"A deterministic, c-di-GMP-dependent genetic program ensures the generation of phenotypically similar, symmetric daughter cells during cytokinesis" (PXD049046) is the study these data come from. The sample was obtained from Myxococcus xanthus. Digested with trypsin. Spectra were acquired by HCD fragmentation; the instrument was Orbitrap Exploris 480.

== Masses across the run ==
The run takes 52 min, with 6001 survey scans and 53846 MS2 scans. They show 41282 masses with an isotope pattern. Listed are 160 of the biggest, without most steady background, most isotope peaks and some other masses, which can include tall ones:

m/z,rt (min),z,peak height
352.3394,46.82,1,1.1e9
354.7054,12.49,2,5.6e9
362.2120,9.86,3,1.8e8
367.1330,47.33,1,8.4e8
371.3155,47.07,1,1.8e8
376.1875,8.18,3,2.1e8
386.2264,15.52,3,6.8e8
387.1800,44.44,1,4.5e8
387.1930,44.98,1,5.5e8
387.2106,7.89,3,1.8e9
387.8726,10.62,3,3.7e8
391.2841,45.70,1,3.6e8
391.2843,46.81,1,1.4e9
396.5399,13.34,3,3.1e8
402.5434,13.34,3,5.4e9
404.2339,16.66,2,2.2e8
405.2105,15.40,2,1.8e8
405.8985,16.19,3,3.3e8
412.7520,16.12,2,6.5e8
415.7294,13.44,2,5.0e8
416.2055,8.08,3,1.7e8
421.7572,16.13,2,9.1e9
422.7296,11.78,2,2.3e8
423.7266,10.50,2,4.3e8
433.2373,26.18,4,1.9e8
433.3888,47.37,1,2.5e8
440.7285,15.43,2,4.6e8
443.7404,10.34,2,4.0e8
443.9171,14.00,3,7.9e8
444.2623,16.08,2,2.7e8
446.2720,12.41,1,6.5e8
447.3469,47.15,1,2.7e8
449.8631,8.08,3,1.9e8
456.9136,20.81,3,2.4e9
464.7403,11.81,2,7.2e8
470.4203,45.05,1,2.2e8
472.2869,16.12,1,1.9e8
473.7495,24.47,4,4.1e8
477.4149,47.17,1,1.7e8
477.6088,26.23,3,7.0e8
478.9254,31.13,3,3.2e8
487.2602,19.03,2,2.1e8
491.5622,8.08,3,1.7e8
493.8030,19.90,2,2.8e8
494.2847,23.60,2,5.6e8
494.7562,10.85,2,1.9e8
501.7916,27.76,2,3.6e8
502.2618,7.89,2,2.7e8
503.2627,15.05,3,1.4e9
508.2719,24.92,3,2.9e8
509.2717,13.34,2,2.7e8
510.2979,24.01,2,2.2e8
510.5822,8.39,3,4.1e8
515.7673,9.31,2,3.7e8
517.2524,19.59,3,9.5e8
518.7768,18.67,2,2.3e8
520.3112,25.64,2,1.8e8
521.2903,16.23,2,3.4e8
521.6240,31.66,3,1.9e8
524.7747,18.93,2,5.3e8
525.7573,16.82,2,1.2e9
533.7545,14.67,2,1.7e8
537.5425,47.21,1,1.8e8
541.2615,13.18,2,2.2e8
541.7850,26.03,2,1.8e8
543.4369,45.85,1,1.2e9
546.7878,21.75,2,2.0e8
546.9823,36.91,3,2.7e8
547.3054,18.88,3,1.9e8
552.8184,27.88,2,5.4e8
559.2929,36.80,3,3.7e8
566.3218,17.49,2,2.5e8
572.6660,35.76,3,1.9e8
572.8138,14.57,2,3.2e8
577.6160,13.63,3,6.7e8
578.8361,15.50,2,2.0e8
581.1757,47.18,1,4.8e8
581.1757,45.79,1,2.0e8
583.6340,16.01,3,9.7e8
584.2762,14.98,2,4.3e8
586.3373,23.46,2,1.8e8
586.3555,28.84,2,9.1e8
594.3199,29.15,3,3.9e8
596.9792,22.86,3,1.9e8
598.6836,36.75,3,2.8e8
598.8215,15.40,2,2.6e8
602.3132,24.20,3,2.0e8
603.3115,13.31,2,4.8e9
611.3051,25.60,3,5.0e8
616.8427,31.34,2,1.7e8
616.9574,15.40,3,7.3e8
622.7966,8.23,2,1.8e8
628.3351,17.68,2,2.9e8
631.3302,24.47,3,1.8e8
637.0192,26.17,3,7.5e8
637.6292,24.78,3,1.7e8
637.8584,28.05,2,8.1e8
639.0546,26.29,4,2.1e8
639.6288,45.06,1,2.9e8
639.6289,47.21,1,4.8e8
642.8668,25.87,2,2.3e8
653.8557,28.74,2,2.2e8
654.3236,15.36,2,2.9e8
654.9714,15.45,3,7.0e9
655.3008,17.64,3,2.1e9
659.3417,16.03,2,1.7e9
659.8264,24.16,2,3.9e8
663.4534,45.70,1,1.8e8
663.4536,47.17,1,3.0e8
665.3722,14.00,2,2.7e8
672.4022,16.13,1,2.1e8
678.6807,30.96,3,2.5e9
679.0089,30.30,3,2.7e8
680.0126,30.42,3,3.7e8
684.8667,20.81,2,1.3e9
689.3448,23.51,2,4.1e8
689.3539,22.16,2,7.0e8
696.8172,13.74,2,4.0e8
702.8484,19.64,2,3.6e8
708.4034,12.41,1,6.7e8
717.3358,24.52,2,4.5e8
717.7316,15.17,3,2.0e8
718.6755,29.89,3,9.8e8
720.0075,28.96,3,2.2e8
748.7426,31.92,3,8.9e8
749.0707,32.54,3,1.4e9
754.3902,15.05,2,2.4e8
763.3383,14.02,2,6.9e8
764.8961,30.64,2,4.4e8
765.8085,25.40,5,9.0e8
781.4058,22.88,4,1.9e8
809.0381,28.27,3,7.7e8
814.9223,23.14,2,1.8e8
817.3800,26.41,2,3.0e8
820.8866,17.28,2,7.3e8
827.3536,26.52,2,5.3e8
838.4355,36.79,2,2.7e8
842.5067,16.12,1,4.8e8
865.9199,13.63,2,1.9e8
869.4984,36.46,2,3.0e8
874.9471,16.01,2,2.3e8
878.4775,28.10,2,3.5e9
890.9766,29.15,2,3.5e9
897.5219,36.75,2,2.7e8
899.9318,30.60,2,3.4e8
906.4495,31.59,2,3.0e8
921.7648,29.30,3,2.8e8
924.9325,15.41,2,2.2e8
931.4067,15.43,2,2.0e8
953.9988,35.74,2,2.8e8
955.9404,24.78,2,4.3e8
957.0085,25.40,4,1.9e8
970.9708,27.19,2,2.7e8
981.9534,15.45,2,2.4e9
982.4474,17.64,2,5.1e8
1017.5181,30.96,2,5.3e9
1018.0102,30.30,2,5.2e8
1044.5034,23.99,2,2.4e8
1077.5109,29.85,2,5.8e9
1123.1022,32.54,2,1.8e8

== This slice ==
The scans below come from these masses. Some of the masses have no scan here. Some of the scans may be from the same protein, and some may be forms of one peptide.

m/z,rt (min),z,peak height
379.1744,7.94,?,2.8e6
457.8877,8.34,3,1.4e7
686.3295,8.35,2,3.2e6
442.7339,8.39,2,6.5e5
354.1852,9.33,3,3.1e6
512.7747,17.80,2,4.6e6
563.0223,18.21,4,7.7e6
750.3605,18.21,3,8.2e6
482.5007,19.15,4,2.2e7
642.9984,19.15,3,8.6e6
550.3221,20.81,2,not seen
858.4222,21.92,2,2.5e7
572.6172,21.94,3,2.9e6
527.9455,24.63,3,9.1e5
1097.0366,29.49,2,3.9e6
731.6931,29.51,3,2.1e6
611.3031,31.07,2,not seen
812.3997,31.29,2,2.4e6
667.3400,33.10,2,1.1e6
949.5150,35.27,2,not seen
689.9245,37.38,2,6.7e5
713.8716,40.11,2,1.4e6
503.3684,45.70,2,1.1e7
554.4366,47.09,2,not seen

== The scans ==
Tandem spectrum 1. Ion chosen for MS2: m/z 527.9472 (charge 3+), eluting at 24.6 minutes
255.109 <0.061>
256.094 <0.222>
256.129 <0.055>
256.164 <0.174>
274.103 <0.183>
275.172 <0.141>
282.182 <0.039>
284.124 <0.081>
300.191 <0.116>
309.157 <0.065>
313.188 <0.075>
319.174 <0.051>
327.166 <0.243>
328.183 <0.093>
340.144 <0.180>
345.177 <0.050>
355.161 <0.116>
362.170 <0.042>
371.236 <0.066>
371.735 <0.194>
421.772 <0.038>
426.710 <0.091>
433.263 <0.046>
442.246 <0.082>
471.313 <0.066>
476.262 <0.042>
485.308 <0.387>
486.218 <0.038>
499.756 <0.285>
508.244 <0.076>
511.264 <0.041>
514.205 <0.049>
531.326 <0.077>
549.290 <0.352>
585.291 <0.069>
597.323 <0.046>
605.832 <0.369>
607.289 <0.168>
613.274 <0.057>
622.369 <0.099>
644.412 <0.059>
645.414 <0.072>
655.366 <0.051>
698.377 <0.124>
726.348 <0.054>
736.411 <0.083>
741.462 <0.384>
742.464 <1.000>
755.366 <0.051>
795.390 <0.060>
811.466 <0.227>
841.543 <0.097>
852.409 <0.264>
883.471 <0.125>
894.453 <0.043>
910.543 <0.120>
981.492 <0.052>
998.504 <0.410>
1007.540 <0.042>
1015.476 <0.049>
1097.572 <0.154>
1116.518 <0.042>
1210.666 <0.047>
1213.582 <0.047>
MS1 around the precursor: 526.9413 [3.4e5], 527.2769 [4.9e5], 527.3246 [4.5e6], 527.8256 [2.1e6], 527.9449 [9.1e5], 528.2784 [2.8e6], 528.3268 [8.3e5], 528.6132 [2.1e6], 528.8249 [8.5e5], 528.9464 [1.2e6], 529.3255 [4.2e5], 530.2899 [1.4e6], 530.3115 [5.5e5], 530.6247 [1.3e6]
Likeliest peptide: LAALPTYPWQHER, probability 0.90
Peak labels:
m/z 852.41: y(6)+
m/z 256.16: b(3)+
m/z 607.29: y(9)++
m/z 426.71: y(6)++
m/z 508.24: y(7)++
m/z 726.35: y(12)-NH3++
m/z 755.37: y(5)+
m/z 1015.48: y(7)+
m/z 1213.58: y(9)+
m/z 1116.52: y(8)+
Probable second peptide in the scan: VNVPLVLSGR (2+, m/z 527.32): b(3)+ 313.19, y(3)+ 319.17, y(5)+ 531.33, y(6)+ 644.41, y(7)+ 741.46

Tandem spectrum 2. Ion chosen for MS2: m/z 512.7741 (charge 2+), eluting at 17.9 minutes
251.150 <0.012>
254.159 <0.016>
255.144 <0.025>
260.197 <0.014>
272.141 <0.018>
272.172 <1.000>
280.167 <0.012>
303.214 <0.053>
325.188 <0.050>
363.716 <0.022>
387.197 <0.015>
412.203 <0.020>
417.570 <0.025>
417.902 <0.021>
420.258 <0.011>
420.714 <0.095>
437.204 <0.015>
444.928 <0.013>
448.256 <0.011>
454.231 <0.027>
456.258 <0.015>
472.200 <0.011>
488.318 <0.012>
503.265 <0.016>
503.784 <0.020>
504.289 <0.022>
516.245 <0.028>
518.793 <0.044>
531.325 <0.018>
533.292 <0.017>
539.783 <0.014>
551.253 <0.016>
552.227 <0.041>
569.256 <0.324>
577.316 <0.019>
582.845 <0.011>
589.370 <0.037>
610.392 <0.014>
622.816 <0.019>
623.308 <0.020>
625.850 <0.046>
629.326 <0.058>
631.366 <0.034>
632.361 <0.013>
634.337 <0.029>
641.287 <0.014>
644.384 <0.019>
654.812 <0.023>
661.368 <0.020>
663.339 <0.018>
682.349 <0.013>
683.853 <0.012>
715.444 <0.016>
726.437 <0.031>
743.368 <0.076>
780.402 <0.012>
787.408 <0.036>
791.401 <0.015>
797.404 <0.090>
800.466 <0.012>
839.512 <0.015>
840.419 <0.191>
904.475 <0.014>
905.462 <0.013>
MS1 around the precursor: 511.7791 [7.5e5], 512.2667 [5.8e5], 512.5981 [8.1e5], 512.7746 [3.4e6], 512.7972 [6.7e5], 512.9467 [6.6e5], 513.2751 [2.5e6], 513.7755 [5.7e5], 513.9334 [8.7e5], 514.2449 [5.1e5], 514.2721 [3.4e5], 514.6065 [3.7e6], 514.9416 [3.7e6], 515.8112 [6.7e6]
Likeliest peptide: ALPNLEDPR, probability 0.99
Peak labels:
m/z 272.17: y(2)+
m/z 569.26: PNLED internal
m/z 840.42: y(7)+
m/z 420.71: y(7)++
m/z 743.37: y(6)+
m/z 629.33: y(5)+
m/z 325.19: LPN internal
m/z 516.25: y(4)+
m/z 454.23: PNLE internal
m/z 255.14: y(2)-NH3+
m/z 412.20: y(7)-NH3++
m/z 254.16: y(2)-H2O+
m/z 387.20: y(3)+
m/z 472.20: NLED internal

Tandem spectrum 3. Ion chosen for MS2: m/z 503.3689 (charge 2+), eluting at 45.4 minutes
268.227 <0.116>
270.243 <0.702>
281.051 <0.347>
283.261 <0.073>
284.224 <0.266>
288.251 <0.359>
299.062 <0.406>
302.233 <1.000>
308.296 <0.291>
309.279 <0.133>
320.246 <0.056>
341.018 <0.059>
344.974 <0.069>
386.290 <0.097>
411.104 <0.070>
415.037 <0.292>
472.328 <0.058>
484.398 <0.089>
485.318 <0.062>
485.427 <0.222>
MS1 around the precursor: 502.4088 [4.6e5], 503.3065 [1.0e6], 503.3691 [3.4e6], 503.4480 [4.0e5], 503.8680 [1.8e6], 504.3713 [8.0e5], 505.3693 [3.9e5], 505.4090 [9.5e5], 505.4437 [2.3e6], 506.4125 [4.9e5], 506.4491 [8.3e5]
Likeliest peptide: no peptide assigned

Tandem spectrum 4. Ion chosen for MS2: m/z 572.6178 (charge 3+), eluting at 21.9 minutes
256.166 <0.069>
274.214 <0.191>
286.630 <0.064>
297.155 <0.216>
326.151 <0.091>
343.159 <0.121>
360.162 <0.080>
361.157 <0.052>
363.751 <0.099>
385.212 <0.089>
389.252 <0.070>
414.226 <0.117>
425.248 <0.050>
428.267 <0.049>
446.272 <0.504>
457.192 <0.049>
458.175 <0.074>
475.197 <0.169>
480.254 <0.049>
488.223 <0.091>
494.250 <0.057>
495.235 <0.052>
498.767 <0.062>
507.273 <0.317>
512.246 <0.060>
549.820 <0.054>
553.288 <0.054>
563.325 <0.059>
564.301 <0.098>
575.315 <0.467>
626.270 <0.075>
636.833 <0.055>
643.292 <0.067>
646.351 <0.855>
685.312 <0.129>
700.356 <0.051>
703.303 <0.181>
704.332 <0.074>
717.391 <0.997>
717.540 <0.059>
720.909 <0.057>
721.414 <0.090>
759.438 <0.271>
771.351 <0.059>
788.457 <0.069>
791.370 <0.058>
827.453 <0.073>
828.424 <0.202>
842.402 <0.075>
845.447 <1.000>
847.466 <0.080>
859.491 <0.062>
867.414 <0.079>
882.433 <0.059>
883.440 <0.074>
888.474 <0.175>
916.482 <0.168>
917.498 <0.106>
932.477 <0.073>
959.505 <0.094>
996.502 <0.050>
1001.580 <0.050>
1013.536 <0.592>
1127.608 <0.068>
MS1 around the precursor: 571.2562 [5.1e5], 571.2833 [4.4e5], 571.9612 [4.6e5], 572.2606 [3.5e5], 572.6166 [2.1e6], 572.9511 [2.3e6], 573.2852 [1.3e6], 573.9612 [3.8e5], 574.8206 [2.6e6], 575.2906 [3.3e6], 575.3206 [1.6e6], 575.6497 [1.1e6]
Likeliest peptide: DIMGATNPAQAAEGTIR, probability 0.99
Peak labels:
m/z 845.45: y(8)+
m/z 717.39: y(7)+
m/z 646.35: y(6)+
m/z 1013.54: y(10)+
m/z 446.27: y(4)+
m/z 575.32: y(5)+
m/z 507.27: y(10)++
m/z 297.16: PAQ internal
m/z 828.42: y(8)-NH3+
m/z 703.30: b(7)+
m/z 916.48: y(9)+
m/z 414.23: y(8)-H2O++
m/z 564.30: y(11)++
m/z 488.22: b(5)+
m/z 360.16: b(3)+
m/z 389.25: y(3)+
m/z 498.77: y(10)-NH3++
m/z 361.16: MGAT internal
m/z 700.36: y(7)-NH3+
m/z 996.50: y(10)-NH3+
m/z 428.27: y(4)-H2O+

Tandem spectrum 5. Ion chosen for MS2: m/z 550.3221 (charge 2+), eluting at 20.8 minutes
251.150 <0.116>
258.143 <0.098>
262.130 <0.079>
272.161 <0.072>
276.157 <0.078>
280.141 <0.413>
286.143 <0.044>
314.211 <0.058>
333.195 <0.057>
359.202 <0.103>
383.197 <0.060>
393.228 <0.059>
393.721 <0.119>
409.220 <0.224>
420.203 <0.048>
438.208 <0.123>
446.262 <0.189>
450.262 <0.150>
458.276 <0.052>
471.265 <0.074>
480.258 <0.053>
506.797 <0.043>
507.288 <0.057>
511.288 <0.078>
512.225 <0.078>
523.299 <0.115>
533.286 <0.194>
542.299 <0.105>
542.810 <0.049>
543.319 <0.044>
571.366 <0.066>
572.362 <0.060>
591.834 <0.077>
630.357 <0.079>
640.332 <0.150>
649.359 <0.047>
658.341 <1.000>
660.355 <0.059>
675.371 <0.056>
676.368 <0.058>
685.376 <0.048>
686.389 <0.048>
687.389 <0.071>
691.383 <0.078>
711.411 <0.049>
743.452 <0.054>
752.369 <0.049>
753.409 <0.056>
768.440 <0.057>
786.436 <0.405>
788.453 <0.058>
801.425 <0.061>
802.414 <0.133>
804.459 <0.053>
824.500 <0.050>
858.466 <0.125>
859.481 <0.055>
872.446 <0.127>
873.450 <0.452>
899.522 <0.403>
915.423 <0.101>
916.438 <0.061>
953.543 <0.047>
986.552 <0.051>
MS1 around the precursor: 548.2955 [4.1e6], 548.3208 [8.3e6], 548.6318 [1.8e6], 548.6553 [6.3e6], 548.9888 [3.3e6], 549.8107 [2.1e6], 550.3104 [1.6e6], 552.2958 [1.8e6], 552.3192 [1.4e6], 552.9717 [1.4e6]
Likeliest peptide: SIIKPDGLEK, probability 0.99
Peak labels:
m/z 658.34: y(6)+
m/z 786.44: y(7)+
m/z 899.52: y(8)+
m/z 446.26: y(4)+
m/z 450.26: y(8)++
m/z 640.33: y(6)-H2O+
m/z 393.72: y(7)++
m/z 258.14: y(2)-H2O+
m/z 276.16: y(2)+
m/z 314.21: b(3)+
m/z 768.44: y(7)-H2O+
m/z 824.50: b(8)+
m/z 711.41: b(7)+
m/z 953.54: b(9)+
m/z 286.14: DGL internal
m/z 506.80: y(9)++

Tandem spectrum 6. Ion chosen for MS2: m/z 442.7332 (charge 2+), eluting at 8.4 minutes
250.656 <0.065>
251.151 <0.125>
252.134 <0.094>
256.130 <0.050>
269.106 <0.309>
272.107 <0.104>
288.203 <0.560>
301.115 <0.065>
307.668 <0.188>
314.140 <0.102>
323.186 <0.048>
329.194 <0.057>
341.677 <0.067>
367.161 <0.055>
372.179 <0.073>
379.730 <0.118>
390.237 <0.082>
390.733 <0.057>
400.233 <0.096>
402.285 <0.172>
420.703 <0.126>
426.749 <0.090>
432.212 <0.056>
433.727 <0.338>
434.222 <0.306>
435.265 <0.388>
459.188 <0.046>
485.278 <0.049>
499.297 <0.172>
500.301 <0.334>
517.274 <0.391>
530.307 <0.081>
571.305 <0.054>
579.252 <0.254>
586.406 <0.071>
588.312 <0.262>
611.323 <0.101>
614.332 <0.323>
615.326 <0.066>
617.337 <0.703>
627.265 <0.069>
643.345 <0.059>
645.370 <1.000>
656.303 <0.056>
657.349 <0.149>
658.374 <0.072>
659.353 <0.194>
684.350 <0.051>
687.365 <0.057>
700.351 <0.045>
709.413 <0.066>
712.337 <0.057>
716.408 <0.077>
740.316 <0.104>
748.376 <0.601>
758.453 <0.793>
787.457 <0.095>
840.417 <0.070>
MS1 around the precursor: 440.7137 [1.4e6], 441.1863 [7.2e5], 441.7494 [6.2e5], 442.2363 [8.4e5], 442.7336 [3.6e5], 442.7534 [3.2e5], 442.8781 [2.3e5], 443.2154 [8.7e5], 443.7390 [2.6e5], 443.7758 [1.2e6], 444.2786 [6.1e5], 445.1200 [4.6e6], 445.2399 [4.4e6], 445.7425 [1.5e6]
Likeliest peptide: QPAAGGDIR, probability 0.98
Peak labels:
m/z 288.20: y(2)+
m/z 517.27: y(5)+
m/z 433.73: p-H2O++
m/z 434.22: p-NH3++
m/z 588.31: y(6)+
m/z 579.25: b(7)-H2O+
m/z 659.35: y(7)+
m/z 301.12: AGGD internal

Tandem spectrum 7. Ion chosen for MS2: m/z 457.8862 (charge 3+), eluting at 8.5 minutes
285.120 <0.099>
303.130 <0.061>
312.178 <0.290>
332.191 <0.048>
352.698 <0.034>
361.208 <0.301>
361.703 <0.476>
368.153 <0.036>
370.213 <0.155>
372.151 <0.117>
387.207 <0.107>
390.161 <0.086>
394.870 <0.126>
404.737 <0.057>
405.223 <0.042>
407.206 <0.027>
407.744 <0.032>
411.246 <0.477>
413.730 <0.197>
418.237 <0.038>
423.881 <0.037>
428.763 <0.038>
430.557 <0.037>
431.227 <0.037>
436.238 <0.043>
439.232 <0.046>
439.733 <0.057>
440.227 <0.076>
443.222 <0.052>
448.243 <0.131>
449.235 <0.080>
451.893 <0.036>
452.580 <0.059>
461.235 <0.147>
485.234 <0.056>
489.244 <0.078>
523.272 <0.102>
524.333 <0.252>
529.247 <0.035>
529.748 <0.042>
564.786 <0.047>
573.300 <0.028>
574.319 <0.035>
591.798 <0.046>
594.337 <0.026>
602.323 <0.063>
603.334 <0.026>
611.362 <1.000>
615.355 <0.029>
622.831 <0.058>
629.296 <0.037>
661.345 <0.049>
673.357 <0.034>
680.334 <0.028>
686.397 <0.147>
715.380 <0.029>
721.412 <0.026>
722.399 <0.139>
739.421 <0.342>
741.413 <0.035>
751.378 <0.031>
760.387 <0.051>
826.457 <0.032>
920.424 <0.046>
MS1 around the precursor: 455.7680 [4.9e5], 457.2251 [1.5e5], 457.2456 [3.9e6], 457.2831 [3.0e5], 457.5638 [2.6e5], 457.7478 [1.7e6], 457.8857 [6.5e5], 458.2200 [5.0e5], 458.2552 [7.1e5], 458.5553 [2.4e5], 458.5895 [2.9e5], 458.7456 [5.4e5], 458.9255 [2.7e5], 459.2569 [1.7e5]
Likeliest peptide: NTVHGSDSLENAK, probability 0.90
Peak labels:
m/z 461.24: y(4)+
m/z 443.22: y(4)-H2O+
m/z 661.35: y(6)+
m/z 332.19: y(3)+
m/z 920.42: y(9)+
m/z 529.75: y(10)++ M+1
m/z 629.30: y(12)++
m/z 574.32: y(5)+
m/z 529.25: y(10)++

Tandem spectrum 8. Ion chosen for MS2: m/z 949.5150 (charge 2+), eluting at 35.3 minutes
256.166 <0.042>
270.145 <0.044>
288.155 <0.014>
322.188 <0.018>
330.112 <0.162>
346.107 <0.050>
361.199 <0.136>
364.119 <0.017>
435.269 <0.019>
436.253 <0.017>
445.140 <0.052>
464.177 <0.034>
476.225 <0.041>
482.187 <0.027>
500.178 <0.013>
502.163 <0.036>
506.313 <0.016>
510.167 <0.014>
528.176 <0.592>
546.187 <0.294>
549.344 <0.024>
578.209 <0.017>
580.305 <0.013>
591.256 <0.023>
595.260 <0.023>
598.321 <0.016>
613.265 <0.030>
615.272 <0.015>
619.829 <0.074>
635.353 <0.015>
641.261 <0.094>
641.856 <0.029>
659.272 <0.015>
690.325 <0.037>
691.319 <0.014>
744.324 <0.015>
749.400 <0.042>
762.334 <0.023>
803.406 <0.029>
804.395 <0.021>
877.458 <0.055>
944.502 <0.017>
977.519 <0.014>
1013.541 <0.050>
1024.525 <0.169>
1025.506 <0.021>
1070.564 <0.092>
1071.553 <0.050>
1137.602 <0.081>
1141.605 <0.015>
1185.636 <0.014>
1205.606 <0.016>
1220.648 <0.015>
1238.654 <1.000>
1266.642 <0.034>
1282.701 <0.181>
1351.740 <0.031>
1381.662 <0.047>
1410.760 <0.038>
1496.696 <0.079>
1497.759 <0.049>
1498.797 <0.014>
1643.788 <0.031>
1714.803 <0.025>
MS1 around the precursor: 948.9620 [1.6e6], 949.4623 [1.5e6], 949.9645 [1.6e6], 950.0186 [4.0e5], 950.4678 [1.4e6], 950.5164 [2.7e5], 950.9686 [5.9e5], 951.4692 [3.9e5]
Likeliest peptide: STVLSGAPGALEDIAQQLK, probability 0.90
Peak labels:
m/z 1282.70: y(12)+
m/z 270.15: b(3)-H2O+
m/z 749.40: y(15)++
m/z 1410.76: y(14)+
m/z 641.86: y(12)++
m/z 944.50: y(8)+
m/z 598.32: b(7)-H2O+
m/z 288.16: b(3)+
m/z 1185.64: y(11)+
Probable second peptide in the scan: LAAFDDEIFQNEALFR (2+, m/z 949.97): b(3)+ 256.17, y(2)+ 322.19, y(3)+ 435.27, y(5)+ 635.35, b(7)+ 762.33, y(7)+ 877.46, y(8)+ 1024.53, y(9)+ 1137.60, y(10)+ 1266.64, y(12)+ 1496.70, y(14)+ 1714.80

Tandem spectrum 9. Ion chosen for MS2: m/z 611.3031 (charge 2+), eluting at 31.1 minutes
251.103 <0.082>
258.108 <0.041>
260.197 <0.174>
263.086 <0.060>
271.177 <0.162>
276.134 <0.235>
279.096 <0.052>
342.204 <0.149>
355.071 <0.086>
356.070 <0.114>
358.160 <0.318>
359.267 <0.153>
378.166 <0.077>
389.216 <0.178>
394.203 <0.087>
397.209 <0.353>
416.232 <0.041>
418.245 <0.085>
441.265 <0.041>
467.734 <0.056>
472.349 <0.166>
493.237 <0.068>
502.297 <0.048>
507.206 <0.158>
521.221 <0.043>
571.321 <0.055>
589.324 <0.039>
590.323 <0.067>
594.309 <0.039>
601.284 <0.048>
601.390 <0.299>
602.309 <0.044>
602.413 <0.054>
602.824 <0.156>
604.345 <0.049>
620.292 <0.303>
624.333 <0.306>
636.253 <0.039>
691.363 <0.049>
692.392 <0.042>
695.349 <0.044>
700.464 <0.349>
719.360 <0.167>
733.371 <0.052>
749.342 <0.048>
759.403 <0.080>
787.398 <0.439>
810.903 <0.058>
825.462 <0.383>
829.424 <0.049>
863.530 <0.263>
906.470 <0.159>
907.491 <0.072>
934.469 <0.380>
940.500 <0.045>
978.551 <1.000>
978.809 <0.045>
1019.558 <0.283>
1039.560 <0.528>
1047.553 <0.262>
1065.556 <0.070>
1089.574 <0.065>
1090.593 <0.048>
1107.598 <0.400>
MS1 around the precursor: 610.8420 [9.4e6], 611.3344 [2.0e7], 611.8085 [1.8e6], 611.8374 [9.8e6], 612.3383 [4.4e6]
Likeliest peptide: FQLLSLEGAED, probability 0.90
Peak labels:
m/z 276.13: b(2)+
m/z 389.22: b(3)+
m/z 263.09: y(2)+
m/z 571.32: b(5)-H2O+
m/z 502.30: b(4)+
m/z 602.31: p-H2O++
m/z 589.32: b(5)+
Probable second peptide in the scan: LEDYVELVLK (2+, m/z 610.84): y(2)+ 260.20, b(3)+ 358.16, y(4)+ 472.35, b(4)+ 521.22, y(5)+ 601.39, b(5)+ 620.29, y(8)+ 978.55

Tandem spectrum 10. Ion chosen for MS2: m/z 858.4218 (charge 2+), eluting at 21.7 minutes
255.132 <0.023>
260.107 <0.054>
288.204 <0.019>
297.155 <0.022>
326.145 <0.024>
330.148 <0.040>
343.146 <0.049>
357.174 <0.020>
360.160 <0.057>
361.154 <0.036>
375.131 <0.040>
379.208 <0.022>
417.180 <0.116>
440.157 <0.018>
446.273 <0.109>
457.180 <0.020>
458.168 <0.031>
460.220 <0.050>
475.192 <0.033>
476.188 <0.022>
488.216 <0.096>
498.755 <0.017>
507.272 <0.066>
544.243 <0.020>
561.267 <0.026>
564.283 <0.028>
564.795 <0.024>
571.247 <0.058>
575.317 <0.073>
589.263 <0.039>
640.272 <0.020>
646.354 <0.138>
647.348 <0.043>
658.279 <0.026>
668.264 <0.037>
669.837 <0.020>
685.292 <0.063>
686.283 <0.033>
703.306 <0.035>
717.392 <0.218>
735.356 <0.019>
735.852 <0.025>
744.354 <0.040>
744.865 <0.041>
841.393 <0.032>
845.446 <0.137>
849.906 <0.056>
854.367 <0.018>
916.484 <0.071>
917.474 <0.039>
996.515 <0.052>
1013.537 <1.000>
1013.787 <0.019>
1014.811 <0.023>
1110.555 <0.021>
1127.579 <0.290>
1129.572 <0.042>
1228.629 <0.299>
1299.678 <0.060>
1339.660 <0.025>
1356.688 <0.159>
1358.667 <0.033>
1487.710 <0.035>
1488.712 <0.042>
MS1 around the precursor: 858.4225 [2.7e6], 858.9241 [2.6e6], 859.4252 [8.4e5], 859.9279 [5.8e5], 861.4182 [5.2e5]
Same neutral mass as scan 4, in a different charge state and at about the same time. Recurring here: scan 4's y(4)+, y(5)+, y(6)+, y(7)+, y(8)+, y(9)+, y(10)+ and y(10)++.
Likeliest peptide: DIMGATNPAQAAEGTIR, probability 0.99
Peak labels:
m/z 1013.54: y(10)+
m/z 1228.63: y(12)+
m/z 1127.58: y(11)+
m/z 717.39: y(7)+
m/z 1356.69: y(14)+
m/z 646.35: y(6)+
m/z 845.45: y(8)+
m/z 417.18: b(4)+
m/z 446.27: y(4)+
m/z 488.22: b(5)+
m/z 575.32: y(5)+
m/z 916.48: y(9)+
m/z 507.27: y(10)++
m/z 685.29: b(7)-H2O+
m/z 1299.68: y(13)+
m/z 571.25: b(6)-H2O+
m/z 360.16: b(3)+
m/z 849.91: p-NH3++
m/z 260.11: MGA internal
m/z 996.52: y(10)-NH3+
m/z 460.22: a(5)+
m/z 1488.71: y(15)+ M+1
m/z 589.26: b(6)+
m/z 361.15: MGAT internal
m/z 1487.71: y(15)+
m/z 703.31: b(7)+
m/z 686.28: b(7)-NH3+
m/z 561.27: a(6)+
m/z 1339.66: y(14)-NH3+
m/z 735.85: y(15)-NH3++
m/z 297.16: PAQ internal
m/z 1110.56: y(11)-NH3+
m/z 669.84: y(14)-H2O++
m/z 735.36: y(15)-H2O++
m/z 288.20: y(2)+
m/z 854.37: b(9)-NH3+
m/z 498.76: y(10)-NH3++

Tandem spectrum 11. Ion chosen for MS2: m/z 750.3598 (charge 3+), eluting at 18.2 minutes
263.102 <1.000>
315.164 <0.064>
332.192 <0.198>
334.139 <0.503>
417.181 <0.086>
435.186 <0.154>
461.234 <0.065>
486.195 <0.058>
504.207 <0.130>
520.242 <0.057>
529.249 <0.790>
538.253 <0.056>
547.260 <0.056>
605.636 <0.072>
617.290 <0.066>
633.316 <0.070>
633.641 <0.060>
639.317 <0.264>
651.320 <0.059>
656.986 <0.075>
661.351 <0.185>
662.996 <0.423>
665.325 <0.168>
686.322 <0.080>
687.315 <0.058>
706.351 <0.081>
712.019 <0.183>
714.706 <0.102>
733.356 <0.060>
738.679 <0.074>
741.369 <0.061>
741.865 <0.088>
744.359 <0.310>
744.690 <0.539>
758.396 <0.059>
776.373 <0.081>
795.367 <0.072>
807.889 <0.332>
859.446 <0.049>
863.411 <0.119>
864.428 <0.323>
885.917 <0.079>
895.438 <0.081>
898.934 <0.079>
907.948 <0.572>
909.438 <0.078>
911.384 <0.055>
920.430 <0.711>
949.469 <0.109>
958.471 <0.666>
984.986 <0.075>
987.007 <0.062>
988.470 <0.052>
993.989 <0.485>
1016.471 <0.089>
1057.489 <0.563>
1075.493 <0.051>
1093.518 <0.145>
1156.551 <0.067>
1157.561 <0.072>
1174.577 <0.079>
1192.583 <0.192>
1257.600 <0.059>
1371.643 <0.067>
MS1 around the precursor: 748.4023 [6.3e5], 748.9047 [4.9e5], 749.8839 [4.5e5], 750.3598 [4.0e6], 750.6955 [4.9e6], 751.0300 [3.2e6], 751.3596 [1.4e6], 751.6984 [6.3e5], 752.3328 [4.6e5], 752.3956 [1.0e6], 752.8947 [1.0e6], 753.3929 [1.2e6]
Against scan 7, the neutral mass is about 877.42 Da heavier. Recurring here: scan 7's y(3)+, y(4)+, y(6)+, y(9)+ and y(10)++.
Likeliest peptide: DFATSIDKNTVHGSDSLENAK, probability 0.99
Peak labels:
m/z 263.10: b(2)+
m/z 529.25: y(10)++
m/z 920.43: y(9)+
m/z 958.47: y(18)++
m/z 907.95: y(17)++
m/z 1057.49: y(10)+
m/z 744.69: p-NH3+++
m/z 334.14: b(3)+
m/z 993.99: y(19)++
m/z 663.00: y(19)+++
m/z 807.89: y(15)++
m/z 864.43: y(16)++
m/z 744.36: p-H2O+++
m/z 639.32: y(18)+++
m/z 332.19: y(3)+
m/z 1192.58: b(11)+
m/z 661.35: y(6)+
m/z 712.02: y(20)+++
m/z 665.33: b(12)++
m/z 435.19: b(4)+
m/z 1093.52: b(10)+
m/z 504.21: b(5)-H2O+
m/z 863.41: y(8)+
m/z 949.47: y(18)-H2O++
m/z 1016.47: b(19)++
m/z 741.87: y(14)-NH3++
m/z 776.37: y(7)+
m/z 686.32: y(13)++
m/z 885.92: b(17)-H2O++
m/z 1174.58: b(11)-H2O+
m/z 898.93: y(17)-H2O++
m/z 984.99: y(19)-H2O++
m/z 1157.56: y(11)+ M+1
m/z 1156.55: y(11)+
m/z 1371.64: y(13)+
m/z 617.29: b(6)-H2O+
m/z 461.23: y(4)+
m/z 315.16: y(3)-NH3+
m/z 741.37: y(14)-H2O++
m/z 1257.60: y(12)+
m/z 520.24: y(10)-H2O++
m/z 547.26: b(10)++
m/z 538.25: b(10)-H2O++

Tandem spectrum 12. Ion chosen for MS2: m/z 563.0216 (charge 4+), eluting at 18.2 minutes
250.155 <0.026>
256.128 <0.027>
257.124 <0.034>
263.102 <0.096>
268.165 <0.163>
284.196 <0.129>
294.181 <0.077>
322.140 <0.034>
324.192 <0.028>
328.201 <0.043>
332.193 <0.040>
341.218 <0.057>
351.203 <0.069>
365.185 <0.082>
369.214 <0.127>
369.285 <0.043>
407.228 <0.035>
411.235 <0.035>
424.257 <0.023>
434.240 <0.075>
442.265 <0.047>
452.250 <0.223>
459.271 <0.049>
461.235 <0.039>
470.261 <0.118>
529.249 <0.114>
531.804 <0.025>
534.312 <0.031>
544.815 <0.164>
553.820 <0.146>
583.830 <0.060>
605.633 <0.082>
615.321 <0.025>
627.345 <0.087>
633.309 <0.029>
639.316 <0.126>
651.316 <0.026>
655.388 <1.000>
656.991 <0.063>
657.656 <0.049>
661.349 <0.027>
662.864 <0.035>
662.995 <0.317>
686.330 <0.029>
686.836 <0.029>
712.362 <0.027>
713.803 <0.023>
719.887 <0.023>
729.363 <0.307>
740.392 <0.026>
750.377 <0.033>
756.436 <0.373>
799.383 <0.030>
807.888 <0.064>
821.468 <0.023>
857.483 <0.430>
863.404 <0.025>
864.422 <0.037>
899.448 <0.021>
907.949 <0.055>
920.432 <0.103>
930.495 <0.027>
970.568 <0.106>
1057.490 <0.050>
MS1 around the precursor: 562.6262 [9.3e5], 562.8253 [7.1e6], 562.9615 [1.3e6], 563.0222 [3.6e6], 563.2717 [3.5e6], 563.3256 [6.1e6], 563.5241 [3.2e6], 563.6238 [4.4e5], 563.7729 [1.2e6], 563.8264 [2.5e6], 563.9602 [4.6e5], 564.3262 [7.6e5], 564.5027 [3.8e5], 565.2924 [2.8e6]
The same neutral mass as scan 11, at another charge and at about the same time. Recurring here: scan 11's y(10)+, y(10)++, y(13)++, y(15)++, y(16)++, y(17)++, y(18)+++ and y(19)+++.
Likeliest peptide: DFATSIDKNTVHGSDSLENAK, probability 0.99
Peak labels:
m/z 663.00: y(19)+++
m/z 639.32: y(18)+++
m/z 529.25: y(10)++
m/z 920.43: y(9)+
m/z 263.10: b(2)+
m/z 605.63: y(17)+++
m/z 807.89: y(15)++
m/z 907.95: y(17)++
m/z 1057.49: y(10)+
m/z 332.19: y(3)+
m/z 461.24: y(4)+
m/z 864.42: y(16)++
m/z 750.38: y(14)++
m/z 799.38: y(15)-NH3++
m/z 686.33: y(13)++
m/z 686.84: y(13)++ M+1
m/z 661.35: y(6)+
m/z 863.40: y(8)+
Probable second peptide in the scan: GPLTTPVGGGIR (2+, m/z 562.82): b(3)+ 268.17, b(4)+ 369.21, y(5)+ 459.27, b(5)+ 470.26, y(7)+ 655.39, y(8)+ 756.44, y(9)+ 857.48, y(10)+ 970.57

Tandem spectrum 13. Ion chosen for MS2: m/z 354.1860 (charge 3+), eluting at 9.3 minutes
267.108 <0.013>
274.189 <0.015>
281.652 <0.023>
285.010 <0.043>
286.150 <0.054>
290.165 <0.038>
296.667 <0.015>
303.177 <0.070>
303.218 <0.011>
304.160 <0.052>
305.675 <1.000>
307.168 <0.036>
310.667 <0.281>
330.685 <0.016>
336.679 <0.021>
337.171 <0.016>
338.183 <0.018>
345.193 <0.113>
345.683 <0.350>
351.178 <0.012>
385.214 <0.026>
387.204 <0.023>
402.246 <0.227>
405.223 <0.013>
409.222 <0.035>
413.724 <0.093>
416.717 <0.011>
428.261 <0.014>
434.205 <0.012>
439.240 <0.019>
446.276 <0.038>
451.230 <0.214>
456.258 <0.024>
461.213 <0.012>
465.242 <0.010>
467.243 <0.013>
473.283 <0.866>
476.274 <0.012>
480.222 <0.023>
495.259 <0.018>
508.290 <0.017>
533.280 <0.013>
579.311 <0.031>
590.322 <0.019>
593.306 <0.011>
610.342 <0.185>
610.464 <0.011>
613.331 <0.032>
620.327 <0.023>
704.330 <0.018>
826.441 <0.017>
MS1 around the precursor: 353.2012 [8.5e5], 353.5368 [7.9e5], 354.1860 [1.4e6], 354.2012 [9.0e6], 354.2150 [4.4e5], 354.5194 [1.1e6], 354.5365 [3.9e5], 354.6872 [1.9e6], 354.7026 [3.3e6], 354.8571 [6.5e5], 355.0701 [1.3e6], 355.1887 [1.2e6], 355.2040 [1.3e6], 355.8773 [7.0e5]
Likeliest peptide: AYGGVHEVTK, probability 0.90
Peak labels:
m/z 413.72: y(8)++
m/z 307.17: y(5)++
m/z 613.33: y(5)+
m/z 385.21: y(7)++
m/z 495.26: y(9)++
m/z 826.44: y(8)+
m/z 476.27: y(4)+

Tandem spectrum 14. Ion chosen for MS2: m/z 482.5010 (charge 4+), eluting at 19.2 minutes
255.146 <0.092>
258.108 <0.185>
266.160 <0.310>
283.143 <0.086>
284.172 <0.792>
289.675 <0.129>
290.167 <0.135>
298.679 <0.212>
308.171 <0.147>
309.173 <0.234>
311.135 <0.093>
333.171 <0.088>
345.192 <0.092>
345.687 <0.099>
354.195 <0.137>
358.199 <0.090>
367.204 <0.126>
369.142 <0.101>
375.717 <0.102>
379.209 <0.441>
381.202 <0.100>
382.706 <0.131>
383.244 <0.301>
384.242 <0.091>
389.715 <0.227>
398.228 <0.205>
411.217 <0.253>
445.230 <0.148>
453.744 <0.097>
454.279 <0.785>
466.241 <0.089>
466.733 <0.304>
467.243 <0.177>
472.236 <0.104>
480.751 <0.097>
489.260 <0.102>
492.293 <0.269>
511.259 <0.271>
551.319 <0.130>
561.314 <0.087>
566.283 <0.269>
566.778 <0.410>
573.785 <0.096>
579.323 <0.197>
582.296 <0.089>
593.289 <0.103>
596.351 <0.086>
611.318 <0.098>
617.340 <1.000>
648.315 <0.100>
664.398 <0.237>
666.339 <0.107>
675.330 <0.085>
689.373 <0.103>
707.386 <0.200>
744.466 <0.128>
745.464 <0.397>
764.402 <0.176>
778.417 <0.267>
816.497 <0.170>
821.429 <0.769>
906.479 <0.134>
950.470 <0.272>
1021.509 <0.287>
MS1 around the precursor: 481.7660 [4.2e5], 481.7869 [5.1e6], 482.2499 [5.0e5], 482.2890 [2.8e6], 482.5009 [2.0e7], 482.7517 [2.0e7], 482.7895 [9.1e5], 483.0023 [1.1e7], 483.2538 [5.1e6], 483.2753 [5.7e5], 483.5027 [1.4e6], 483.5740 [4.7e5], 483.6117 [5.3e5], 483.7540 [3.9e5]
Likeliest peptide: LQHLSQAQAEGFYAVHK, probability 0.99
Peak labels:
m/z 617.34: y(5)+
m/z 284.17: y(2)+
m/z 454.28: y(4)+
m/z 821.43: y(7)+
m/z 379.21: b(3)+
m/z 566.78: y(10)-NH3++
m/z 266.16: y(2)-H2O+
m/z 466.73: y(8)-H2O++
m/z 383.24: y(3)+
m/z 1021.51: y(9)+
m/z 950.47: y(8)+
m/z 511.26: y(9)++
m/z 492.29: b(4)+
m/z 566.28: y(10)-H2O++
m/z 778.42: b(7)+
m/z 411.22: y(7)++
m/z 309.17: y(5)++
m/z 389.72: b(7)++
m/z 707.39: b(6)+
m/z 579.32: b(5)+
m/z 258.11: AEG internal
m/z 764.40: y(6)+
m/z 445.23: b(8)-NH3++
m/z 308.17: AVH internal
m/z 354.20: b(6)++
m/z 290.17: b(5)++
m/z 906.48: b(8)+
m/z 382.71: y(6)++
m/z 689.37: b(6)-H2O+
m/z 489.26: b(9)++
m/z 381.20: b(7)-NH3++
m/z 345.69: b(6)-NH3++
m/z 480.75: b(9)-NH3++
m/z 453.74: b(8)++
m/z 573.79: b(11)-NH3++
m/z 345.19: b(6)-H2O++
m/z 466.24: QHLS internal
m/z 582.30: b(11)++
m/z 561.31: b(5)-H2O+

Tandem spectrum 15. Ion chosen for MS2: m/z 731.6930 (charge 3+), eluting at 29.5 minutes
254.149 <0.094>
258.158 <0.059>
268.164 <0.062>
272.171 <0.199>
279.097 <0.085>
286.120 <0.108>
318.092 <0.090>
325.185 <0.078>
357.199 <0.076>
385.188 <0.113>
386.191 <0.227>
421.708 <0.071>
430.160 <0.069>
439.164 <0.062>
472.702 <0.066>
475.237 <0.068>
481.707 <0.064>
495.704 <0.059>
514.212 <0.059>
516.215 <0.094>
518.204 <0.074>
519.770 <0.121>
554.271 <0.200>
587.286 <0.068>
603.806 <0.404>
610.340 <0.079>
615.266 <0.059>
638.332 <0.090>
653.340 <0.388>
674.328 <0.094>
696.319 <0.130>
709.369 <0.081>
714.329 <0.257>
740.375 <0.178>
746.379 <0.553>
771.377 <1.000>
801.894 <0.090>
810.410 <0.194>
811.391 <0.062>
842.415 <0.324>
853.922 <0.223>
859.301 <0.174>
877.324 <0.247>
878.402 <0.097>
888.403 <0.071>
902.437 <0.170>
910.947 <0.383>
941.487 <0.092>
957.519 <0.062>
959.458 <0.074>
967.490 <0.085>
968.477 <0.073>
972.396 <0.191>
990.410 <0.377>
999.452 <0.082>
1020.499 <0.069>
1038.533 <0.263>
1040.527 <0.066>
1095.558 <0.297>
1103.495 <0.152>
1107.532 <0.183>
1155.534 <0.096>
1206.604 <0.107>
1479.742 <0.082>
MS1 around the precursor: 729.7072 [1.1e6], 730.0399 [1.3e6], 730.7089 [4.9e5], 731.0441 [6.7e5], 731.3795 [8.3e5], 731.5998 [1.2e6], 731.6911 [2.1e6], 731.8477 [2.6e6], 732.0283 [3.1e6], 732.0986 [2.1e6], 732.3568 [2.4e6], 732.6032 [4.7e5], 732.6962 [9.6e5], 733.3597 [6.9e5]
Likeliest peptide: SISDDPVPMGVGPVAPSWEPR, probability 0.99
Peak labels:
m/z 771.38: y(6)+
m/z 842.42: y(7)+
m/z 1095.56: y(10)+
m/z 1038.53: y(9)+
m/z 714.33: b(7)+
m/z 386.19: y(6)++
m/z 272.17: y(2)+
m/z 740.38: y(14)++
m/z 696.32: b(7)-H2O+
m/z 519.77: y(9)++
m/z 385.19: VPMG internal
m/z 286.12: PMG internal
m/z 1155.53: b(12)+
m/z 674.33: y(5)+
m/z 254.15: VGP internal
m/z 941.49: y(8)+
m/z 318.09: SDD internal
m/z 638.33: PVAPSW internal
m/z 1479.74: y(14)+
m/z 999.45: b(10)+
m/z 325.19: GPVA internal
m/z 518.20: b(5)+
m/z 421.71: y(7)++
m/z 587.29: y(4)+
m/z 268.16: PVA internal
m/z 811.39: b(8)+
m/z 615.27: b(6)+

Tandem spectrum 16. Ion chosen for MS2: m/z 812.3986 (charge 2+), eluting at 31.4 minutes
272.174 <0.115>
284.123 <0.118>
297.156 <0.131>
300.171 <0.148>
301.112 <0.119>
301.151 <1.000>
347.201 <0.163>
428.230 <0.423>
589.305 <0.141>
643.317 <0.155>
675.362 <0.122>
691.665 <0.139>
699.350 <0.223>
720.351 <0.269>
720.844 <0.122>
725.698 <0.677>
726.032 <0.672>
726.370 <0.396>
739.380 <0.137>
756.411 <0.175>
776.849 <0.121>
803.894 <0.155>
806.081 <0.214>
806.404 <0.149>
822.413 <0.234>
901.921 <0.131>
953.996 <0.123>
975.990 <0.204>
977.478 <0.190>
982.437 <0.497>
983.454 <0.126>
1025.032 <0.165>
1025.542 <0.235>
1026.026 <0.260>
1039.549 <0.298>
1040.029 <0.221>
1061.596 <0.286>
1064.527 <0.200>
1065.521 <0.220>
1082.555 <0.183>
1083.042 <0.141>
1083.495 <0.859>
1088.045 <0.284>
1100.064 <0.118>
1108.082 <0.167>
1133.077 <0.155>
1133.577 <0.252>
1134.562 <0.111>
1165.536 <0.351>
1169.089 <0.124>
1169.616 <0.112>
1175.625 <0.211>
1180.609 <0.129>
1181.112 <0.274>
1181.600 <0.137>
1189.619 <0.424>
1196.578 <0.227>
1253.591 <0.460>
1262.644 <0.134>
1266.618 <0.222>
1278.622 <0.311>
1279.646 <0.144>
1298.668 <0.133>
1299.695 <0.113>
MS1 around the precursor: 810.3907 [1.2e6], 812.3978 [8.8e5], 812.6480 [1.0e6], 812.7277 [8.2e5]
Likeliest peptide: AIWGLTC(cam)FNDVTAR, probability 0.99
Peak labels:
m/z 1083.50: y(9)+
m/z 982.44: y(8)+
m/z 1253.59: y(11)+
m/z 428.23: b(4)+
m/z 720.35: y(12)++
m/z 822.41: y(7)+
m/z 1196.58: y(10)+
m/z 347.20: y(3)+
m/z 803.89: p-NH3++

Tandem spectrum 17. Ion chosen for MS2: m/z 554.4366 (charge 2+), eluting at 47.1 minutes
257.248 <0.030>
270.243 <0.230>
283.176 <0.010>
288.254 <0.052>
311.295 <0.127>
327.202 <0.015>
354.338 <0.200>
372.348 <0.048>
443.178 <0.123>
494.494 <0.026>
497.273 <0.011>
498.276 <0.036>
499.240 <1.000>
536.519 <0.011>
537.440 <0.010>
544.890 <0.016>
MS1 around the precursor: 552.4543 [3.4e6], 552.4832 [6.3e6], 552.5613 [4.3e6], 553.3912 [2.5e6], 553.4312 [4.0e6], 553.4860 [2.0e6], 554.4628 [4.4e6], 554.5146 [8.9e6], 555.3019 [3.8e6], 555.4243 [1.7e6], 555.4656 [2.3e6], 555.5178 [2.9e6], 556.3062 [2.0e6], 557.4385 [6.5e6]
Likeliest peptide: no peptide assigned

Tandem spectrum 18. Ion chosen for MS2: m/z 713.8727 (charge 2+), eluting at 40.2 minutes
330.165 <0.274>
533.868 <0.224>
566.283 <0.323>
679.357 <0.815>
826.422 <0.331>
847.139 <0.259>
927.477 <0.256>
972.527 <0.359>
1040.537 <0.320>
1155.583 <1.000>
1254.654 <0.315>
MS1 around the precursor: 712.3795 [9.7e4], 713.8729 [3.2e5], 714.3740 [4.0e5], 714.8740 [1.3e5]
Likeliest peptide: APNPWLFTLDVPG, probability 0.98
Peak labels:
m/z 1155.58: b(10)+
m/z 679.36: b(6)+
m/z 826.42: b(7)+
m/z 566.28: b(5)+
m/z 1040.54: b(9)+
m/z 1254.65: b(11)+
m/z 330.17: TLD internal
m/z 927.48: b(8)+

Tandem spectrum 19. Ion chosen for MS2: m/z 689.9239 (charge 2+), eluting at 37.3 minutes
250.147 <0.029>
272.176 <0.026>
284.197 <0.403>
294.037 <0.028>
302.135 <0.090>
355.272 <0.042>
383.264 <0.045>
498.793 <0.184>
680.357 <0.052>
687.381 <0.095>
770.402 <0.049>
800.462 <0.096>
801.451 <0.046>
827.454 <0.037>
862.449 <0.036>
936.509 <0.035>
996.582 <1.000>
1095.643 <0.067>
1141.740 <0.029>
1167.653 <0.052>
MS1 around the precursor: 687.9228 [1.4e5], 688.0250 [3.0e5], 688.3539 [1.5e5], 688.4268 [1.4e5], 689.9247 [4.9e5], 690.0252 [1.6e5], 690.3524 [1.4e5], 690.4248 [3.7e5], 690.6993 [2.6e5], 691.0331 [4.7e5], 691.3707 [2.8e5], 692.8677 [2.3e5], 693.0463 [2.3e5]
Likeliest peptide: IAVVPVLGDIIGGR, probability 0.90
Peak labels:
m/z 996.58: y(10)+
m/z 284.20: b(3)+
m/z 498.79: y(10)++
m/z 800.46: y(8)+
m/z 687.38: y(7)+
m/z 1095.64: y(11)+
m/z 383.26: b(4)+
m/z 355.27: a(4)+

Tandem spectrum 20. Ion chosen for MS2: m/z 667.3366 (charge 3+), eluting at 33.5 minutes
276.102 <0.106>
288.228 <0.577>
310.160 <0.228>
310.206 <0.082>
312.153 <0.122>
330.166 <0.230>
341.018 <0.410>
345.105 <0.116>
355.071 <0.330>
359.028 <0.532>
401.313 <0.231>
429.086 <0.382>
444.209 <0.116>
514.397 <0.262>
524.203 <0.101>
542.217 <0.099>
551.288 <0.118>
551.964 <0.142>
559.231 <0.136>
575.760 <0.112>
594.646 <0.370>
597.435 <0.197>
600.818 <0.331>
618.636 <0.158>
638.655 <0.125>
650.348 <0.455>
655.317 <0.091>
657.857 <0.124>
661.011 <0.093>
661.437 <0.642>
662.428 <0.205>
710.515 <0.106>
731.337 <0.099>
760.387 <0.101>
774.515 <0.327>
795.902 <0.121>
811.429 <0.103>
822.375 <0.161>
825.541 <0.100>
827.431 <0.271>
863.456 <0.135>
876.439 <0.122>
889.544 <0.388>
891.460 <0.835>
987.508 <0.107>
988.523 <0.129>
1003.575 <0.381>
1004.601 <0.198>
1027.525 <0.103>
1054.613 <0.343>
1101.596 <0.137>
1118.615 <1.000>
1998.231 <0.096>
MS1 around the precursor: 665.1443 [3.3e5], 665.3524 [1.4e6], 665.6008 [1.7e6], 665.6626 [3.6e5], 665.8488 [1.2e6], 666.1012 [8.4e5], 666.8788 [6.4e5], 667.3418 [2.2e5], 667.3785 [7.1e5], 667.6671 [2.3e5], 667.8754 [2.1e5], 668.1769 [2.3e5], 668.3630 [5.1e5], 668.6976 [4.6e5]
Likeliest peptide: SMGAK(bio)VVAGWAEAGAGRR, probability 0.40
Peak labels:
m/z 891.46: y(16)++
m/z 650.35: y(13)++
m/z 594.65: y(16)+++
m/z 600.82: y(12)++
m/z 827.43: y(14)++
m/z 551.29: y(11)++
m/z 276.10: b(3)+
m/z 1027.53: b(9)+

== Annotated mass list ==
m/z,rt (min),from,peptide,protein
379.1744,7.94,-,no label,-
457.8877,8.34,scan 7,NTVHGSDSLENAK,ndk
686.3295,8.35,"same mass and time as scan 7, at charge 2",NTVHGSDSLENAK,ndk
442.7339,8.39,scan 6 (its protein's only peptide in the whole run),QPAAGGDIR,atpE (rests on one peptide)
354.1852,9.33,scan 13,AYGGVHEVTK,DUF2169 domain-containing protein (Q1DAJ9)
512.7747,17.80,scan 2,ALPNLEDPR,DUF2169 domain-containing protein (Q1DAJ9)
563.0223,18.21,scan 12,DFATSIDKNTVHGSDSLENAK,ndk
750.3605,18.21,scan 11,DFATSIDKNTVHGSDSLENAK,ndk
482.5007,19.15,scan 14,LQHLSQAQAEGFYAVHK,ndk
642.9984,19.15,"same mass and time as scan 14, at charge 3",LQHLSQAQAEGFYAVHK,ndk
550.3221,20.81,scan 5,SIIKPDGLEK,ndk
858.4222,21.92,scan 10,DIMGATNPAQAAEGTIR,ndk
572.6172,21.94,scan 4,DIMGATNPAQAAEGTIR,ndk
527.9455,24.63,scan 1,LAALPTYPWQHER,Polyketide synthase (Q1D3S7)
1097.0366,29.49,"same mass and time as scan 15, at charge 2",SISDDPVPMGVGPVAPSWEPR,DUF2169 domain-containing protein (Q1DAJ9)
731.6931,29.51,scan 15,SISDDPVPMGVGPVAPSWEPR,DUF2169 domain-containing protein (Q1DAJ9)
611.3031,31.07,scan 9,FQLLSLEGAED,DUF2169 domain-containing protein (Q1DAJ9)
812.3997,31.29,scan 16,AIWGLTC(cam)FNDVTAR,Fumarylacetoacetate hydrolase family protein (A0A7Y4IFZ4)
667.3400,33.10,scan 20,SMGAK(bio)VVAGWAEAGAGRR (only a guess),"ABC transporter (A0AAE6G174), if the peptide is right"
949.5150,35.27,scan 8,STVLSGAPGALEDIAQQLK,Polyketide synthase (Q1D3S7)
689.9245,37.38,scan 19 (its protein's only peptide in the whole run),IAVVPVLGDIIGGR,sppA (rests on one peptide)
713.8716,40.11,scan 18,APNPWLFTLDVPG,ABC transporter (A0AAE6G174)
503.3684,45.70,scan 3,no label,-
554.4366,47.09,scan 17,no label,-

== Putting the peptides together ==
- Scans 1 and 8: 2 peptides of Polyketide synthase (MXAN_4528, Q1D3S7). These scans cover residues 727-745 and 898-910 of its 1857 residues.
- Scans 2, 9, 13 and 15: 4 peptides of DUF2169 domain-containing protein (MXAN_2096, Q1DAJ9). These scans cover residues 143-152, 180-188, 193-213 and 331-341 of its 341 residues.
- Scans 4, 5, 7, 10, 11, 12 and 14: 5 peptides of Nucleoside diphosphate kinase (ndk, P15266). These scans cover residues 8-17, 39-55, 88-104 and 106-126 of its 145 residues.